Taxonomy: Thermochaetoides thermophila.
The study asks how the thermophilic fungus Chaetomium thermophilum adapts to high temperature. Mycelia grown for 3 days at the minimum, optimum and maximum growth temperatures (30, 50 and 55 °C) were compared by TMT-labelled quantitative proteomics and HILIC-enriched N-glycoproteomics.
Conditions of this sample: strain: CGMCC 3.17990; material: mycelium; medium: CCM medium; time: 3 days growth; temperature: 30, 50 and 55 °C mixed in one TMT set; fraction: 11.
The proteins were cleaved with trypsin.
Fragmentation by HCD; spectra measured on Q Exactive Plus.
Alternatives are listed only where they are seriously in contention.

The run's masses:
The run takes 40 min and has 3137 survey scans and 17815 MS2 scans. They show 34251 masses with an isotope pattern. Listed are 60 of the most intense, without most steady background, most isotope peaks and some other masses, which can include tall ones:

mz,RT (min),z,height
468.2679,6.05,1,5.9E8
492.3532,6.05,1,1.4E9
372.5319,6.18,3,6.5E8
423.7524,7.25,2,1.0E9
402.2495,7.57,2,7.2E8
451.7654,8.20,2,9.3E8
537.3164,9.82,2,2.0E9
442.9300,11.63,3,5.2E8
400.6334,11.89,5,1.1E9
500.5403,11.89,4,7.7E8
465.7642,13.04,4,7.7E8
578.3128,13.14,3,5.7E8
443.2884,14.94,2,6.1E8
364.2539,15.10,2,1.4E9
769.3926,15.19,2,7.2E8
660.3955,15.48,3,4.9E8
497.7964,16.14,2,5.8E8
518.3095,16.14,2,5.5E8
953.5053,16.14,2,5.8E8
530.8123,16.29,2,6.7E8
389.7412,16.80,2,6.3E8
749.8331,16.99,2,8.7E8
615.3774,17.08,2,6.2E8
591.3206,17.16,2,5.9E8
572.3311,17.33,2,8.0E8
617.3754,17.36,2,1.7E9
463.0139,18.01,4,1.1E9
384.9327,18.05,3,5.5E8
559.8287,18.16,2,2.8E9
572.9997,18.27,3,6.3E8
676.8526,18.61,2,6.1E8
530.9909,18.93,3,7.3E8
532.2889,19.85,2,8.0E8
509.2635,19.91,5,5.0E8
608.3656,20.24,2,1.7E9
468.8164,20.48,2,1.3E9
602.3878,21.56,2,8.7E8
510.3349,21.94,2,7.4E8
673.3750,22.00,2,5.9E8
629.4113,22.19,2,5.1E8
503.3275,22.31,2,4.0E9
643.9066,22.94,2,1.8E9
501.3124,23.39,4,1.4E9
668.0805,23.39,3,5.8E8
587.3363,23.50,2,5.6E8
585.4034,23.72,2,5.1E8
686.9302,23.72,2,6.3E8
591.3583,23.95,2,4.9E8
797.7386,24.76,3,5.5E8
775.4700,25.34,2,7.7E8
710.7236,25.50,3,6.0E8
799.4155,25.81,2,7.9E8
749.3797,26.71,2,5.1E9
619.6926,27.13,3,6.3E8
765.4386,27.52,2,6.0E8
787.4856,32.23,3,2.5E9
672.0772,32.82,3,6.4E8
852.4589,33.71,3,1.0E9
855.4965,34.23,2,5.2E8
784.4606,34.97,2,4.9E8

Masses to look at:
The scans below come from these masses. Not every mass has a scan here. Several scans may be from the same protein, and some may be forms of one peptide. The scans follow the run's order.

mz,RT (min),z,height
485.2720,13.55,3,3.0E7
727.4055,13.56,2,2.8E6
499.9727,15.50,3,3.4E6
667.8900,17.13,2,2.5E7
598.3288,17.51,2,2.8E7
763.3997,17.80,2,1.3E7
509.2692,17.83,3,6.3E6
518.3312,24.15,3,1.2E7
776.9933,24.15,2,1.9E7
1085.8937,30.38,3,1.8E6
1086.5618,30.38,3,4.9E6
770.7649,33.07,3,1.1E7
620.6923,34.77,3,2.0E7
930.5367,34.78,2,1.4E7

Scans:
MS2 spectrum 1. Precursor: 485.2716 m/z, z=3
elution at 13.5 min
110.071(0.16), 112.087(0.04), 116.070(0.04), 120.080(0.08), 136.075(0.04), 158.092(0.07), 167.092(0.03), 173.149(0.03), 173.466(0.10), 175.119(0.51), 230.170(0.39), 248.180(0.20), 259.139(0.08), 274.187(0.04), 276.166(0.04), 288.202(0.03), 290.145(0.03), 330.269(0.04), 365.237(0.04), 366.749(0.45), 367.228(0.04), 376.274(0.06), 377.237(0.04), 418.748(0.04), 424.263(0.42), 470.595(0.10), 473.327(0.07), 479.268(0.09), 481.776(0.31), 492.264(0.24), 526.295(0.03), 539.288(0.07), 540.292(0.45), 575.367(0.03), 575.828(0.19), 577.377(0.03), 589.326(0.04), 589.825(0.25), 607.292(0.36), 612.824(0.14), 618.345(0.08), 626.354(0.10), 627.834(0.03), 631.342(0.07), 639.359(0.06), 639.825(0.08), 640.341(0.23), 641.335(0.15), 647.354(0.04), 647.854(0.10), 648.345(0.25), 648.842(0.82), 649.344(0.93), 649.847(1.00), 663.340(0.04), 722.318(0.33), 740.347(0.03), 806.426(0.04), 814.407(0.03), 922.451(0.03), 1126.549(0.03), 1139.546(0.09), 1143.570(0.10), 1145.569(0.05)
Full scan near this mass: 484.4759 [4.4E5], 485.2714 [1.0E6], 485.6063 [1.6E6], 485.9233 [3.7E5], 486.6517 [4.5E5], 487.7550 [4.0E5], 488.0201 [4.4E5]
Proposed peptides: {"[TMT6plex]-FDDDK[TMT6plex]VTR": "99%"}
Protein: ubiquitinyl hydrolase 1 (CTHT_0061210, G0SF90, Chaetomium thermophilum)
Identified fragments: 175.119 (y1+) | 366.749 (y4++) | 540.292 (b5++) | 424.263 (y5++) | 230.170 (intact tag) | 607.292 (b3+) | 722.318 (b4+) | 481.776 (y6++) | 589.825 (b6++) | 492.264 (b2+) | 479.268 (precursor-H2O+++) | 259.139 (y2-NH3+) | 120.080 (imm. F) | 539.288 (y7++) | 631.342 (b7-H2O++) | 158.092 (y1-NH3+) | 276.166 (y2+) | 112.087 (imm. R-NH3) | 377.237 (b1+)

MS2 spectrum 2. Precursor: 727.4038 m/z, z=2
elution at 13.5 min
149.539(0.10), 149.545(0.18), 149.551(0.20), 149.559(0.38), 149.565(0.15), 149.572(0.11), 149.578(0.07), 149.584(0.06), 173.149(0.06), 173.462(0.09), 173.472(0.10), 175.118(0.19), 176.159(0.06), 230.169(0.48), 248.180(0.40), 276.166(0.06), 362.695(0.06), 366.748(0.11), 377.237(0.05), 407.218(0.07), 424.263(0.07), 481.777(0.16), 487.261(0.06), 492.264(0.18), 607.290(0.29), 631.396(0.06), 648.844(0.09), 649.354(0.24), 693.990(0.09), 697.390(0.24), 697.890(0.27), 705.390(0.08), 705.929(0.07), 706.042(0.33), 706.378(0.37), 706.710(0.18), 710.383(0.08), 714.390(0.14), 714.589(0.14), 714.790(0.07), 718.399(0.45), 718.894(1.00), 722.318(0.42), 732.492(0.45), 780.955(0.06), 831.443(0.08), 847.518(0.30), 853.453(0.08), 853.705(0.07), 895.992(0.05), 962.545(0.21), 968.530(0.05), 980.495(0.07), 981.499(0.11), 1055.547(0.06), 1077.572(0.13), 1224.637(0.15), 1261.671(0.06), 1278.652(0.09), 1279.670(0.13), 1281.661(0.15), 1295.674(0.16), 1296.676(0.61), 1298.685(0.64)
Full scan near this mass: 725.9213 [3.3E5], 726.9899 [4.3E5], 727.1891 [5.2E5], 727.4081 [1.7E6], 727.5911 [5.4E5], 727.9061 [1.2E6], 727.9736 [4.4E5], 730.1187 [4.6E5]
Same neutral mass as scan 1, at another charge and at about the same time. The peaks in common include scan 1's b2+, b3+, b4+, y1+, y2+, y4++, y5++ and y6++.
Proposed peptides: {"[TMT6plex]-FDDDK[TMT6plex]VTR": "99%"}
Protein: ubiquitinyl hydrolase 1 (CTHT_0061210, G0SF90, Chaetomium thermophilum)
Identified fragments: 718.894 (precursor-NH3++) | 230.169 (intact tag) | 732.492 (y4+) | 718.399 (precursor-H2O++) | 722.318 (b4+) | 847.518 (y5+) | 607.290 (b3+) | 962.545 (y6+) | 175.118 (y1+) | 492.264 (b2+) | 481.777 (y6++) | 1077.572 (y7+) | 366.748 (y4++) | 424.263 (y5++) | 1261.671 (b7-H2O+) | 276.166 (y2+) | 377.237 (b1+)

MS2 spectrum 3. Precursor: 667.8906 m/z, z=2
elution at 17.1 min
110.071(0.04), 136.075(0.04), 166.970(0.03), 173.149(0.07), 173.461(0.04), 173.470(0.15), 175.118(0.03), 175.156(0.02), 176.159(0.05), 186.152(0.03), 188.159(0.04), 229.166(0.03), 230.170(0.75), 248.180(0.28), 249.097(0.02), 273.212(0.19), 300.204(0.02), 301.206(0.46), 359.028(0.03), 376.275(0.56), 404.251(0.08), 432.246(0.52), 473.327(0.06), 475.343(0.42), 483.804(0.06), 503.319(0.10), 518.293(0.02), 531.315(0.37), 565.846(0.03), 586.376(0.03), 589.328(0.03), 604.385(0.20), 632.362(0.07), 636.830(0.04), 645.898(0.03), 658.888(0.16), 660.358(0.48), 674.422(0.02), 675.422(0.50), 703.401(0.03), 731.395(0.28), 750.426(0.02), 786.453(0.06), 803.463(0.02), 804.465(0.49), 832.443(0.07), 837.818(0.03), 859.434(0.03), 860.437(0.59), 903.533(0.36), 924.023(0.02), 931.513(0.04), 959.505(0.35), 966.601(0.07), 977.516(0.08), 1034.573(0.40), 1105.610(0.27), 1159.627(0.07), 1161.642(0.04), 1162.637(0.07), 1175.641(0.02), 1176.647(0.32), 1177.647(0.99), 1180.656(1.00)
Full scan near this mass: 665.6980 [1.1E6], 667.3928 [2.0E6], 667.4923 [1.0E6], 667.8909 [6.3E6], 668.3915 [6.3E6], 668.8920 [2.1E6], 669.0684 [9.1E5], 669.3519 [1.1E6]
Proposed peptides: {"[TMT6plex]-AMVEAEVK[TMT6plex]": "99%"}
Protein: AAA+ ATPase domain-containing protein (CTHT_0001590, G0RZ38, Chaetomium thermophilum)
Identified fragments: 230.170 (intact tag) | 860.437 (b6+) | 376.275 (y1+) | 432.246 (b2+) | 675.422 (y4+) | 804.465 (y5+) | 660.358 (b4+) | 301.206 (b1+) | 475.343 (y2+) | 1034.573 (y7+) | 531.315 (b3+) | 903.533 (y6+) | 959.505 (b7+) | 731.395 (b5+) | 604.385 (y3+) | 273.212 (a1+) | 658.888 (precursor-H2O++) | 503.319 (a3+) | 404.251 (a2+) | 632.362 (a4+) | 832.443 (a6+) | 786.453 (y5-H2O+) | 931.513 (a7+) | 703.401 (a5+) | 586.376 (y3-H2O+)

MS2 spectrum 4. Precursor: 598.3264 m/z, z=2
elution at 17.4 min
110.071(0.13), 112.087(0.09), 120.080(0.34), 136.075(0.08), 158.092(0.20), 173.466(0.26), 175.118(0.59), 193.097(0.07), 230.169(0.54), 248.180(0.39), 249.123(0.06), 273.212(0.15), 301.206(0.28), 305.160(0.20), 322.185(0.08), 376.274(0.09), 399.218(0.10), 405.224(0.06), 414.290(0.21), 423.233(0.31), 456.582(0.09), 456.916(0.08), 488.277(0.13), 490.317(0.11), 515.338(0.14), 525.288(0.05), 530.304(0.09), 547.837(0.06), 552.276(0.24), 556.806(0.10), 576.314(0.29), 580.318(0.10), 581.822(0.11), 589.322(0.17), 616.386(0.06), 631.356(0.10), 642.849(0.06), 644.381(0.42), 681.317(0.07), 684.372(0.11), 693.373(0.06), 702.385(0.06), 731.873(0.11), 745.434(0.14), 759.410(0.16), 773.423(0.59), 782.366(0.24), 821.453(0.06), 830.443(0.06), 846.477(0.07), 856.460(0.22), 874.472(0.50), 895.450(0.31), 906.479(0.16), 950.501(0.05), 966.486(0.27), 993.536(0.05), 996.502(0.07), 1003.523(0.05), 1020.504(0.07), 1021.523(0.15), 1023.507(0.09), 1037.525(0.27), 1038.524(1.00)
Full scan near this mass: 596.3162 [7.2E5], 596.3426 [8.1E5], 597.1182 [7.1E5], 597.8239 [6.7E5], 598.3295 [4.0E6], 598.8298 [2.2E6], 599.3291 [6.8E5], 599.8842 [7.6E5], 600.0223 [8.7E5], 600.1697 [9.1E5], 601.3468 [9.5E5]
Proposed peptides: {"[TMT6plex]-AITEETFR": "99%"}
Protein: ubiquitinyl hydrolase 1 (CTHT_0061210, G0SF90, Chaetomium thermophilum)
Identified fragments: 175.118 (y1+) | 773.423 (b5+) | 230.169 (intact tag) | 874.472 (b6+) | 644.381 (b4+) | 120.080 (imm. F) | 423.233 (y3+) | 895.450 (y7+) | 301.206 (b1+) | 552.276 (y4+) | 782.366 (y6+) | 856.460 (b6-H2O+) | 414.290 (b2+) | 158.092 (y1-NH3+) | 305.160 (y2-NH3+) | 589.322 (precursor-H2O++) | 273.212 (a1+) | 515.338 (b3+) | 112.087 (imm. R-NH3) | 322.185 (y2+) | 681.317 (y5+) | 846.477 (a6+) | 616.386 (a4+) | 405.224 (y3-H2O+) | 249.123 (int(TF)) | 1003.523 (b7-H2O+)

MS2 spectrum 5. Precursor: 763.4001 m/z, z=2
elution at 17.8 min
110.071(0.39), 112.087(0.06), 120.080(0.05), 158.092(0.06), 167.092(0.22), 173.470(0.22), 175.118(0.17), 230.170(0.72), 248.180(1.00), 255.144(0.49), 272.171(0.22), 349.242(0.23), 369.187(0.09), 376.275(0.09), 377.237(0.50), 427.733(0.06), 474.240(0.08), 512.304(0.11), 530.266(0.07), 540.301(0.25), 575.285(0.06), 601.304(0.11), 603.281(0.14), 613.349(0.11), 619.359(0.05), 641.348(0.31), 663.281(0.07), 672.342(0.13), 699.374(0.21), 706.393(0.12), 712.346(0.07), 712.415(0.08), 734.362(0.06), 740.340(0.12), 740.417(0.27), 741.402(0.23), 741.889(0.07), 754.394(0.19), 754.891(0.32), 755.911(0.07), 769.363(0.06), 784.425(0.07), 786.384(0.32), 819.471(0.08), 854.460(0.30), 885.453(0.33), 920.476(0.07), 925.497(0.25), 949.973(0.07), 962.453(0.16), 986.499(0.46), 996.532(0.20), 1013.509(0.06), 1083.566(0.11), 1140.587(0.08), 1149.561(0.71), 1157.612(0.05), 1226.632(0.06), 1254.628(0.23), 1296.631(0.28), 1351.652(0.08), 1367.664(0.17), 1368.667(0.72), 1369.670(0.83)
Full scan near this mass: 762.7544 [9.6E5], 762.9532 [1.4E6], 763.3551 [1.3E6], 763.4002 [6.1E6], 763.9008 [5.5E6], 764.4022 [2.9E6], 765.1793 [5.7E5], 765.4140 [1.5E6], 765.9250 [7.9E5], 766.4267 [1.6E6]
Proposed peptides: {"[TMT6plex]-FYTVNAASGNPR": "99%"}
Protein: ubiquitinyl hydrolase 1 (CTHT_0061210, G0SF90, Chaetomium thermophilum)
Identified fragments: 230.170 (intact tag) | 1149.561 (y11+) | 377.237 (b1+) | 255.144 (y2-NH3+) | 986.499 (y10+) | 885.453 (y9+) | 786.384 (y8+) | 754.891 (precursor-NH3++) | 641.348 (b3+) | 854.460 (b5+) | 740.417 (b4+) | 925.497 (b6+) | 540.301 (b2+) | 349.242 (a1+) | 1254.628 (b10+) | 272.171 (y2+) | 996.532 (b7+) | 754.394 (precursor-H2O++) | 175.118 (y1+) | 672.342 (y7+) | 613.349 (a3+) | 512.304 (a2+) | 601.304 (y6+) | 1083.566 (b8+) | 369.187 (y3-NH3+) | 1140.587 (b9+) | 530.266 (y5+) | 575.285 (y11++) | 769.363 (y8-NH3+) | 1226.632 (a10+) | 158.092 (y1-NH3+) | 112.087 (imm. R-NH3) | 120.080 (imm. F)

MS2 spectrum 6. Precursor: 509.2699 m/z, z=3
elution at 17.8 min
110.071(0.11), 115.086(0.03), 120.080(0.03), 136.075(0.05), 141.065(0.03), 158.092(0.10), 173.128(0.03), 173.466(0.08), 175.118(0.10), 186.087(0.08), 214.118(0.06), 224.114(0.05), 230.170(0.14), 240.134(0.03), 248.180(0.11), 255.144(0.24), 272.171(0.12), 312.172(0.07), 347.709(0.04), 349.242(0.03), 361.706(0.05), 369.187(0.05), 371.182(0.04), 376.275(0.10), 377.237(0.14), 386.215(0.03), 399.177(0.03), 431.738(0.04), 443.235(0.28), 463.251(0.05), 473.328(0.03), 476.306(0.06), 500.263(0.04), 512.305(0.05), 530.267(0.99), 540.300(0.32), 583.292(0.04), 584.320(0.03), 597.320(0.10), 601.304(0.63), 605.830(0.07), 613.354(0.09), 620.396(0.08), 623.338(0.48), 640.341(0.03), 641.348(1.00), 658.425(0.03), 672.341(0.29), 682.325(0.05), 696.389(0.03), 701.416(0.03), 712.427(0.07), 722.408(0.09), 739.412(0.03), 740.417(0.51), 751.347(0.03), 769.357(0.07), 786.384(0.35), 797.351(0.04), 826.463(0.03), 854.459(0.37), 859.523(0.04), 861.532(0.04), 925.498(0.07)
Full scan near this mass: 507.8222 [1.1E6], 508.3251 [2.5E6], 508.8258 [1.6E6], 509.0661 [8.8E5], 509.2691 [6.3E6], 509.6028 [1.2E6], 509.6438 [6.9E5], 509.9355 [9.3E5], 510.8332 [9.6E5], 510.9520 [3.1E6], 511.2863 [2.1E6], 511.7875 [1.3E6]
The same neutral mass as scan 5, in a different charge state and at about the same time. The peaks in common include that scan's b5+, b6+, y1+, y2+, y5+, y6+, y7+ and y8+.
Proposed peptides: {"[TMT6plex]-FYTVNAASGNPR": "99%"}
Protein: ubiquitinyl hydrolase 1 (CTHT_0061210, G0SF90, Chaetomium thermophilum)
Identified fragments: 641.348 (b3+) | 530.267 (y5+) | 601.304 (y6+) | 740.417 (b4+) | 623.338 (b3-H2O+) | 854.459 (b5+) | 786.384 (y8+) | 540.300 (b2+) | 672.341 (y7+) | 443.235 (y4+) | 255.144 (y2-NH3+) | 377.237 (b1+) | 230.170 (intact tag) | 272.171 (y2+) | 175.118 (y1+) | 158.092 (y1-NH3+) | 722.408 (b4-H2O+) | 613.354 (a3+) | 186.087 (int(NA)) | 925.498 (b6+) | 769.357 (y8-NH3+) | 214.118 (int(VN)) | 136.075 (imm. Y) | 369.187 (y3-NH3+) | 512.305 (a2+) | 583.292 (y6-H2O+) | 120.080 (imm. F) | 826.463 (a5+) | 386.215 (y3+) | 349.242 (a1+)

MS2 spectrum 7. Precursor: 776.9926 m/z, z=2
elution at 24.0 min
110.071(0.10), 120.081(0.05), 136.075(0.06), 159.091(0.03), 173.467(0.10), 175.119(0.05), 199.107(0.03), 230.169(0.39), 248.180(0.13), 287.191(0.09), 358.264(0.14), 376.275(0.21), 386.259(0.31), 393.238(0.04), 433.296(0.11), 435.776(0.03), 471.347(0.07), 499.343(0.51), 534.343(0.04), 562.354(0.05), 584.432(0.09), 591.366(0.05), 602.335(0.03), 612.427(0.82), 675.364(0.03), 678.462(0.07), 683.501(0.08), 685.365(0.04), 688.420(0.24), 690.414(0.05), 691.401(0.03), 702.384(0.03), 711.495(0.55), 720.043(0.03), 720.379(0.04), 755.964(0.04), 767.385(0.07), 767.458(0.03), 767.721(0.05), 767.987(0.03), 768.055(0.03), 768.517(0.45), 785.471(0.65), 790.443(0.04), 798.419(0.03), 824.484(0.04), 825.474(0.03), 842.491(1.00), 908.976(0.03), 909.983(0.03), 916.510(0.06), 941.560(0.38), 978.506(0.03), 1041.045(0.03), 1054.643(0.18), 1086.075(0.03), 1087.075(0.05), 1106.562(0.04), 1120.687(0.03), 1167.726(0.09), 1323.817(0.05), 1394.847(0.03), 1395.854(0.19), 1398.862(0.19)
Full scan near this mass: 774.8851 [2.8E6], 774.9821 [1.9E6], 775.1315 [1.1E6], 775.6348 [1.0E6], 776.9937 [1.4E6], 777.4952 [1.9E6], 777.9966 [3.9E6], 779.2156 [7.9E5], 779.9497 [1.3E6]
Proposed peptides: {"[TMT6plex]-GVLLVGPPGTGK[TMT6plex]": "99%"}
Protein: AAA+ ATPase domain-containing protein (CTHT_0001590, G0RZ38, Chaetomium thermophilum)
Identified fragments: 842.491 (y7+) | 612.427 (b4+) | 785.471 (y6+) | 711.495 (b5+) | 499.343 (b3+) | 768.517 (b6+) | 230.169 (intact tag) | 941.560 (y8+) | 386.259 (b2+) | 688.420 (y5+) | 376.275 (y1+) | 1054.643 (y9+) | 358.264 (a2+) | 433.296 (y2+) | 584.432 (a4+) | 1167.726 (y10+) | 287.191 (b1+) | 683.501 (a5+) | 471.347 (a3+) | 591.366 (y4+) | 393.238 (y6++) | 824.484 (y7-H2O+) | 534.343 (y3+) | 767.987 (precursor-H2O++) | 767.458 (y6-H2O+) | 1120.687 (b10+)

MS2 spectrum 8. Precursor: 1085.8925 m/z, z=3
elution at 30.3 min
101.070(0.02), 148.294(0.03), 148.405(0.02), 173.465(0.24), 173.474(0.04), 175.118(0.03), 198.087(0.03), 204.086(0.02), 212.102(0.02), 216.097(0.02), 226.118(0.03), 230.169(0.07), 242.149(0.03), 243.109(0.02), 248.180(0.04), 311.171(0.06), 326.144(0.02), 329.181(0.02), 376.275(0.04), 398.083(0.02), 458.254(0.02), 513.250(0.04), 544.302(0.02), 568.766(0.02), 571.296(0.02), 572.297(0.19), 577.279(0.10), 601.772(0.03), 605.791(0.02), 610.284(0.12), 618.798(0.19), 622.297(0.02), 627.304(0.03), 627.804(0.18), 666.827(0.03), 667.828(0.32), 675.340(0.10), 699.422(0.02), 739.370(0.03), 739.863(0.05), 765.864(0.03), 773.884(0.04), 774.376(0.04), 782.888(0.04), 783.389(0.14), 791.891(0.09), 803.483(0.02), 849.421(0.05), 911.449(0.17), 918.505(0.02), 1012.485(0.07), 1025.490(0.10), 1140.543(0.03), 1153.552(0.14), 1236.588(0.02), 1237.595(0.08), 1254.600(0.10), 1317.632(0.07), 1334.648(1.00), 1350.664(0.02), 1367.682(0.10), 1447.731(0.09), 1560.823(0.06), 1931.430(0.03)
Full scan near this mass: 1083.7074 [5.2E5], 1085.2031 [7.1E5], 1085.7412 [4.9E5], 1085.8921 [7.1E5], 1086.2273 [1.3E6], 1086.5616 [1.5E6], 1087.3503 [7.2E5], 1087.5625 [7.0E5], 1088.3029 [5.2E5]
Proposed peptides: {"[TMT6plex]-NNNPNQNQTLQSILIPPQYGGLSMTQR": "99%"}
Protein: ubiquitinyl hydrolase 1 (CTHT_0061210, G0SF90, Chaetomium thermophilum)
Identified fragments: 1334.648 (y12+) | 667.828 (y12++) | 572.297 (b3+) | 911.449 (b6+) | 783.389 (b5+) | 1153.552 (b8+) | 1025.490 (b7+) | 1367.682 (b10+) | 1254.600 (b9+) | 1447.731 (y13+) | 1237.595 (y11+) | 1317.632 (y12-NH3+) | 1012.485 (y9+) | 230.169 (intact tag) | 311.171 (int(LQS-H2O)) | 1560.823 (y14+) | 849.421 (y8+) | 198.087 (int(QS-H2O)) | 226.118 (int(PQ)) | 1140.543 (y10+) | 242.149 (int(LQ)) | 175.118 (y1+) | 212.102 (int(NP)) | 216.097 (int(QS)) | 458.254 (b2+) | 1236.588 (b9-H2O+) | 1350.664 (b10-NH3+) | 622.297 (y5+) | 326.144 (int(NNP)) | 243.109 (int(NQ)) | 101.070 (imm. Q) | 544.302 (a3+) | 329.181 (int(LQS))

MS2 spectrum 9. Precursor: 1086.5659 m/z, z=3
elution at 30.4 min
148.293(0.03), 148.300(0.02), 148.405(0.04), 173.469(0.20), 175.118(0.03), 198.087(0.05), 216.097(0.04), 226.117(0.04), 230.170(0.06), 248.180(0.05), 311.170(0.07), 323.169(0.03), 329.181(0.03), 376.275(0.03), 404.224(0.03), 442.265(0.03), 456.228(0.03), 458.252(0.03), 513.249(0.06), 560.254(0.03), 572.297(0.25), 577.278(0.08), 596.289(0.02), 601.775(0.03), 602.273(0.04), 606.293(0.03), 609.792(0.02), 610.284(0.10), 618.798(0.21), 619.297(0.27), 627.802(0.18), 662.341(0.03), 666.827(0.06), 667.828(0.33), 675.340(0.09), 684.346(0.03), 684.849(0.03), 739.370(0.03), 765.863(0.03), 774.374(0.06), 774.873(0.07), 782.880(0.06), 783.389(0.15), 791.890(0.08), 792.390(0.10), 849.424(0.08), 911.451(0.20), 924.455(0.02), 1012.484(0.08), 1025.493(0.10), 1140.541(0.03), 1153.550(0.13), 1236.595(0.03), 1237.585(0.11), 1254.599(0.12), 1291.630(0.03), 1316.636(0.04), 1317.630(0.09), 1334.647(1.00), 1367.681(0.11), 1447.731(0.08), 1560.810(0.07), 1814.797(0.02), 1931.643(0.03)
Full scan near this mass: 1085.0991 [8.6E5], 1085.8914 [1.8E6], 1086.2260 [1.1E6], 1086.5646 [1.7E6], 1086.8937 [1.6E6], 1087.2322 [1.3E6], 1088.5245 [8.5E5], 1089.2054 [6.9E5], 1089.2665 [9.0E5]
Proposed peptides: {"[TMT6plex]-NNNPNQNQTLQSILIPPQYGGLSMTQR via the M+2 peak": "99%"}
Protein: ubiquitinyl hydrolase 1 (CTHT_0061210, G0SF90, Chaetomium thermophilum)
Identified fragments: 1334.647 (y12+) | 667.828 (y12++) | 619.297 (y11++) | 572.297 (b3+) | 911.451 (b6+) | 783.389 (b5+) | 1153.550 (b8+) | 1254.599 (b9+) | 1237.585 (y11+) | 1367.681 (b10+) | 1025.493 (b7+) | 1317.630 (y12-NH3+) | 1447.731 (y13+) | 1012.484 (y9+) | 849.424 (y8+) | 311.170 (int(LQS-H2O)) | 1560.810 (y14+) | 230.170 (intact tag) | 198.087 (int(QS-H2O)) | 216.097 (int(QS)) | 1316.636 (y12-H2O+) | 226.117 (int(PQ)) | 1140.541 (y10+) | 458.252 (b2+) | 1236.595 (b9-H2O+) | 404.224 (y3+) | 175.118 (y1+) | 323.169 (int(PPQ)) | 442.265 (int(LQSI)) | 329.181 (int(LQS))

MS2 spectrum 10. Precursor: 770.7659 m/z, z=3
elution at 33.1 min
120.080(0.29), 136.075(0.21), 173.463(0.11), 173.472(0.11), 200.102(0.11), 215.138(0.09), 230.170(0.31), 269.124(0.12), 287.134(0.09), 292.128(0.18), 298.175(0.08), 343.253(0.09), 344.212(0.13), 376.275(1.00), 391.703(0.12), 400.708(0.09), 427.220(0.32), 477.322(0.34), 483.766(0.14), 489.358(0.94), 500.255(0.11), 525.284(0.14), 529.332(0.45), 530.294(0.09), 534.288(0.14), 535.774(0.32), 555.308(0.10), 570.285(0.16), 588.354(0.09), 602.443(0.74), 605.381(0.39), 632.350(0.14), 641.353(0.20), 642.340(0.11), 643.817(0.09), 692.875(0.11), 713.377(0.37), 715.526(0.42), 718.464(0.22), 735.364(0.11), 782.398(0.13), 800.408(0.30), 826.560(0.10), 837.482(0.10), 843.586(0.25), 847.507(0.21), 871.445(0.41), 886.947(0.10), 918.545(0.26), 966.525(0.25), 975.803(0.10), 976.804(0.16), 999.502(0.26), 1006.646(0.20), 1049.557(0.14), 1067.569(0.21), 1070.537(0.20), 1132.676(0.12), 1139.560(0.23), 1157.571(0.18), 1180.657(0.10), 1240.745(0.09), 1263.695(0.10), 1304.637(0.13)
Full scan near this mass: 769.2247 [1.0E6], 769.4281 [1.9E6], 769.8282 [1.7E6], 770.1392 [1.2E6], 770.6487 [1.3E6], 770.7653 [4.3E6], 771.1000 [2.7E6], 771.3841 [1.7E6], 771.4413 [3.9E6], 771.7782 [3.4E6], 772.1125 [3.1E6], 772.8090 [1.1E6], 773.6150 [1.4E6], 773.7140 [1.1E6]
Proposed peptides: {"[TMT6plex]-NPNSASAQASFYQLLLK[TMT6plex]": "99%"}
Protein: AAA+ ATPase domain-containing protein (CTHT_0001590, G0RZ38, Chaetomium thermophilum)
Identified fragments: 376.275 (y1+) | 489.358 (y2+) | 602.443 (y3+) | 715.526 (y4+) | 871.445 (b7+) | 713.377 (b5+) | 230.170 (intact tag) | 800.408 (b6+) | 120.080 (imm. F) | 999.502 (b8+) | 843.586 (y5+) | 1139.560 (b10-H2O+) | 136.075 (imm. Y) | 1070.537 (b9+) | 1006.646 (y6+) | 1157.571 (b10+) | 292.128 (int(YQ)) | 344.212 (b1+) | 782.398 (b6-H2O+) | 1304.637 (b11+) | 269.124 (int(SAQ-H2O)) | 200.102 (int(AQ)) | 642.340 (b4+) | 555.308 (b3+) | 826.560 (y5-NH3+) | 1240.745 (y8+) | 287.134 (int(SAQ))
Apparently also in the isolation window: [TMT6plex]-LWPPNETITLAELQTK[TMT6plex] [z=3] - 477.322 (y2+) | 529.332 (b2+) | 605.381 (y3+) | 718.464 (y4+) | 837.482 (b5+) | 847.507 (y5+) | 918.545 (y6+) | 966.525 (b6+) | 1067.569 (b7+) | 1132.676 (y8+) | 1180.657 (b8+)

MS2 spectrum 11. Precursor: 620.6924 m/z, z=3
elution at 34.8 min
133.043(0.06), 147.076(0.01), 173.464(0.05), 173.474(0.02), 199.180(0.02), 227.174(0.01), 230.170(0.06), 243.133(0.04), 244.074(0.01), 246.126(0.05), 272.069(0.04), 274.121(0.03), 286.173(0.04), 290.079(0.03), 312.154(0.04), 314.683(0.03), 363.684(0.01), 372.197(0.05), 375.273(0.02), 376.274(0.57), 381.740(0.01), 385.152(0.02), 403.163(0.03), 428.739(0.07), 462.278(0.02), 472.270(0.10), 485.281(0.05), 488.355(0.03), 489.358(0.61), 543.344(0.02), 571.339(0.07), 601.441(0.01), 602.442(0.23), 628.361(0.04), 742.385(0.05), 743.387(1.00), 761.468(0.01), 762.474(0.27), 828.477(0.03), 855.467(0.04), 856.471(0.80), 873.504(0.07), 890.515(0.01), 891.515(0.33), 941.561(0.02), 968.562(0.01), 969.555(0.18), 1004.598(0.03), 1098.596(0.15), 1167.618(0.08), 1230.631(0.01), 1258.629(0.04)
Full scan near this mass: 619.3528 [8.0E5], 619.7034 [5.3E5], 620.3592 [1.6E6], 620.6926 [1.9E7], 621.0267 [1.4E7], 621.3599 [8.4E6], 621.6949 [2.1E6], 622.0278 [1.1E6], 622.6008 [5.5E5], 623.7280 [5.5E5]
Proposed peptides: {"[TMT6plex]-AGNVGDLIEC[Carbamidomethyl]LIK[TMT6plex]": "99%"}
Protein: ubiquitinyl hydrolase 1 (CTHT_0061210, G0SF90, Chaetomium thermophilum)
Identified fragments: 743.387 (b6+) | 856.471 (b7+) | 489.358 (y2+) | 376.274 (y1+) | 891.515 (y5+) | 762.474 (y4+) | 602.442 (y3+) | 969.555 (b8+) | 1098.596 (b9+) | 472.270 (b3+) | 571.339 (b4+) | 873.504 (y5-H2O+) | 133.043 (imm. C(cam)) | 230.170 (intact tag) | 246.126 (int(C[Carbamidomethyl]L-CO)) | 628.361 (b5+) | 1258.629 (b10+) | 243.133 (int(IE)) | 272.069 (int(EC[Carbamidomethyl]-H2O)) | 290.079 (int(EC[Carbamidomethyl])) | 1004.598 (y6+) | 403.163 (int(IEC[Carbamidomethyl])) | 828.477 (a7+) | 274.121 (int(C[Carbamidomethyl]L)) | 543.344 (a4+) | 385.152 (int(IEC[Carbamidomethyl]-H2O)) | 941.561 (a8+) | 199.180 (int(LI-CO)) | 227.174 (int(LI)) | 381.740 (y4++) | 1230.631 (a10+)

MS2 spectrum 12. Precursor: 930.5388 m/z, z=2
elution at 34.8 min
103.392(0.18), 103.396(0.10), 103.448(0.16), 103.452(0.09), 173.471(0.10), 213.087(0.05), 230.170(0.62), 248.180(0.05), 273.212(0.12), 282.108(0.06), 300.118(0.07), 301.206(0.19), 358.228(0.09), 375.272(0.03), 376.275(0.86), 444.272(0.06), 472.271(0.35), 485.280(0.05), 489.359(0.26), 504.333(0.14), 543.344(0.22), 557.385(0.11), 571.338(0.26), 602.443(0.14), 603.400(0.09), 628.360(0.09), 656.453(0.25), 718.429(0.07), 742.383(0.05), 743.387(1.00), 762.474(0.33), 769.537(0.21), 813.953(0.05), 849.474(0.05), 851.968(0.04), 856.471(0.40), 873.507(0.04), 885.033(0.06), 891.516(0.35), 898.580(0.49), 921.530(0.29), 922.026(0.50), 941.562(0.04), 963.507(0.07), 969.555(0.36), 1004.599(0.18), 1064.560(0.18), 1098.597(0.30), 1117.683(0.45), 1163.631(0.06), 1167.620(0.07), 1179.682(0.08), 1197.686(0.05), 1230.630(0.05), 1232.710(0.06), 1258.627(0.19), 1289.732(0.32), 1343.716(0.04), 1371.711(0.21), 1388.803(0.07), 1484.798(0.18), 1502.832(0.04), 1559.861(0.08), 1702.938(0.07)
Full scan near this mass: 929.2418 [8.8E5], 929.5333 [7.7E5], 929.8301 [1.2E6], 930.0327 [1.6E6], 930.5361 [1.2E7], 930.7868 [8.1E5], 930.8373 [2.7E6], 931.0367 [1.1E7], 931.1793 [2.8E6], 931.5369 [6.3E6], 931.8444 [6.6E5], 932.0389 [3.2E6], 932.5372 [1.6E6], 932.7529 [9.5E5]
Same neutral mass as scan 11, in a different charge state and at about the same time. The peaks in common include scan 11's b9+, b10+, y1+, y2+, y3+, y4+, y5+ and y6+.
Proposed peptides: {"[TMT6plex]-AGNVGDLIEC[Carbamidomethyl]LIK[TMT6plex]": "99%"}
Protein: ubiquitinyl hydrolase 1 (CTHT_0061210, G0SF90, Chaetomium thermophilum)
Identified fragments: 743.387 (b6+) | 376.275 (y1+) | 230.170 (intact tag) | 922.026 (precursor-NH3++) | 1117.683 (y7+) | 856.471 (b7+) | 969.555 (b8+) | 891.516 (y5+) | 472.271 (b3+) | 762.474 (y4+) | 1289.732 (y9+) | 1098.597 (b9+) | 921.530 (precursor-H2O++) | 489.359 (y2+) | 571.338 (b4+) | 543.344 (a4+) | 1371.711 (b11+) | 301.206 (b1+) | 1258.627 (b10+) | 1484.798 (b12+) | 1004.599 (y6+) | 602.443 (y3+) | 273.212 (a1+) | 358.228 (b2+) | 628.360 (b5+) | 1559.861 (y12+) | 1388.803 (y10+) | 444.272 (a3+) | 1232.710 (y8+) | 1230.630 (a10+) | 1502.832 (y11+) | 941.562 (a8+) | 873.507 (y5-H2O+) | 1343.716 (a11+)

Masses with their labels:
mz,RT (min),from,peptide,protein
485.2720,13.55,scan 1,[TMT6plex]-FDDDK[TMT6plex]VTR,ubiquitinyl hydrolase 1 (G0SF90)
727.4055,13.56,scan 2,[TMT6plex]-FDDDK[TMT6plex]VTR,ubiquitinyl hydrolase 1 (G0SF90)
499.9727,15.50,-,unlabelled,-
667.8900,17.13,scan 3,[TMT6plex]-AMVEAEVK[TMT6plex],AAA+ ATPase domain-containing protein (G0RZ38)
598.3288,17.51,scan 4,[TMT6plex]-AITEETFR,ubiquitinyl hydrolase 1 (G0SF90)
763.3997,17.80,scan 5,[TMT6plex]-FYTVNAASGNPR,ubiquitinyl hydrolase 1 (G0SF90)
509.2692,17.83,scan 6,[TMT6plex]-FYTVNAASGNPR,ubiquitinyl hydrolase 1 (G0SF90)
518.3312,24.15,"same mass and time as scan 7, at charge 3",[TMT6plex]-GVLLVGPPGTGK[TMT6plex],AAA+ ATPase domain-containing protein (G0RZ38)
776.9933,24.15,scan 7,[TMT6plex]-GVLLVGPPGTGK[TMT6plex],AAA+ ATPase domain-containing protein (G0RZ38)
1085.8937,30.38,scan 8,[TMT6plex]-NNNPNQNQTLQSILIPPQYGGLSMTQR,ubiquitinyl hydrolase 1 (G0SF90)
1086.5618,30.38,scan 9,[TMT6plex]-NNNPNQNQTLQSILIPPQYGGLSMTQR via the M+2 peak,ubiquitinyl hydrolase 1 (G0SF90)
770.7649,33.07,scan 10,[TMT6plex]-NPNSASAQASFYQLLLK[TMT6plex],AAA+ ATPase domain-containing protein (G0RZ38)
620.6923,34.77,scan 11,[TMT6plex]-AGNVGDLIEC[Carbamidomethyl]LIK[TMT6plex],ubiquitinyl hydrolase 1 (G0SF90)
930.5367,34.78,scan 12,[TMT6plex]-AGNVGDLIEC[Carbamidomethyl]LIK[TMT6plex],ubiquitinyl hydrolase 1 (G0SF90)

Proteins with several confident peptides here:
- Scans 1, 2, 4, 5, 6, 8, 9, 11 and 12: 5 peptides of ubiquitinyl hydrolase 1 (CTHT_0061210, G0SF90, Chaetomium thermophilum). These scans cover residues 522-529, 623-630, 932-943, 949-975 and 1019-1031 of its 1195 residues.
- Scans 3, 7 and 10: 3 peptides of AAA+ ATPase domain-containing protein (CTHT_0001590, G0RZ38, Chaetomium thermophilum). These scans cover residues 187-203, 393-404 and 735-742 of its 865 residues.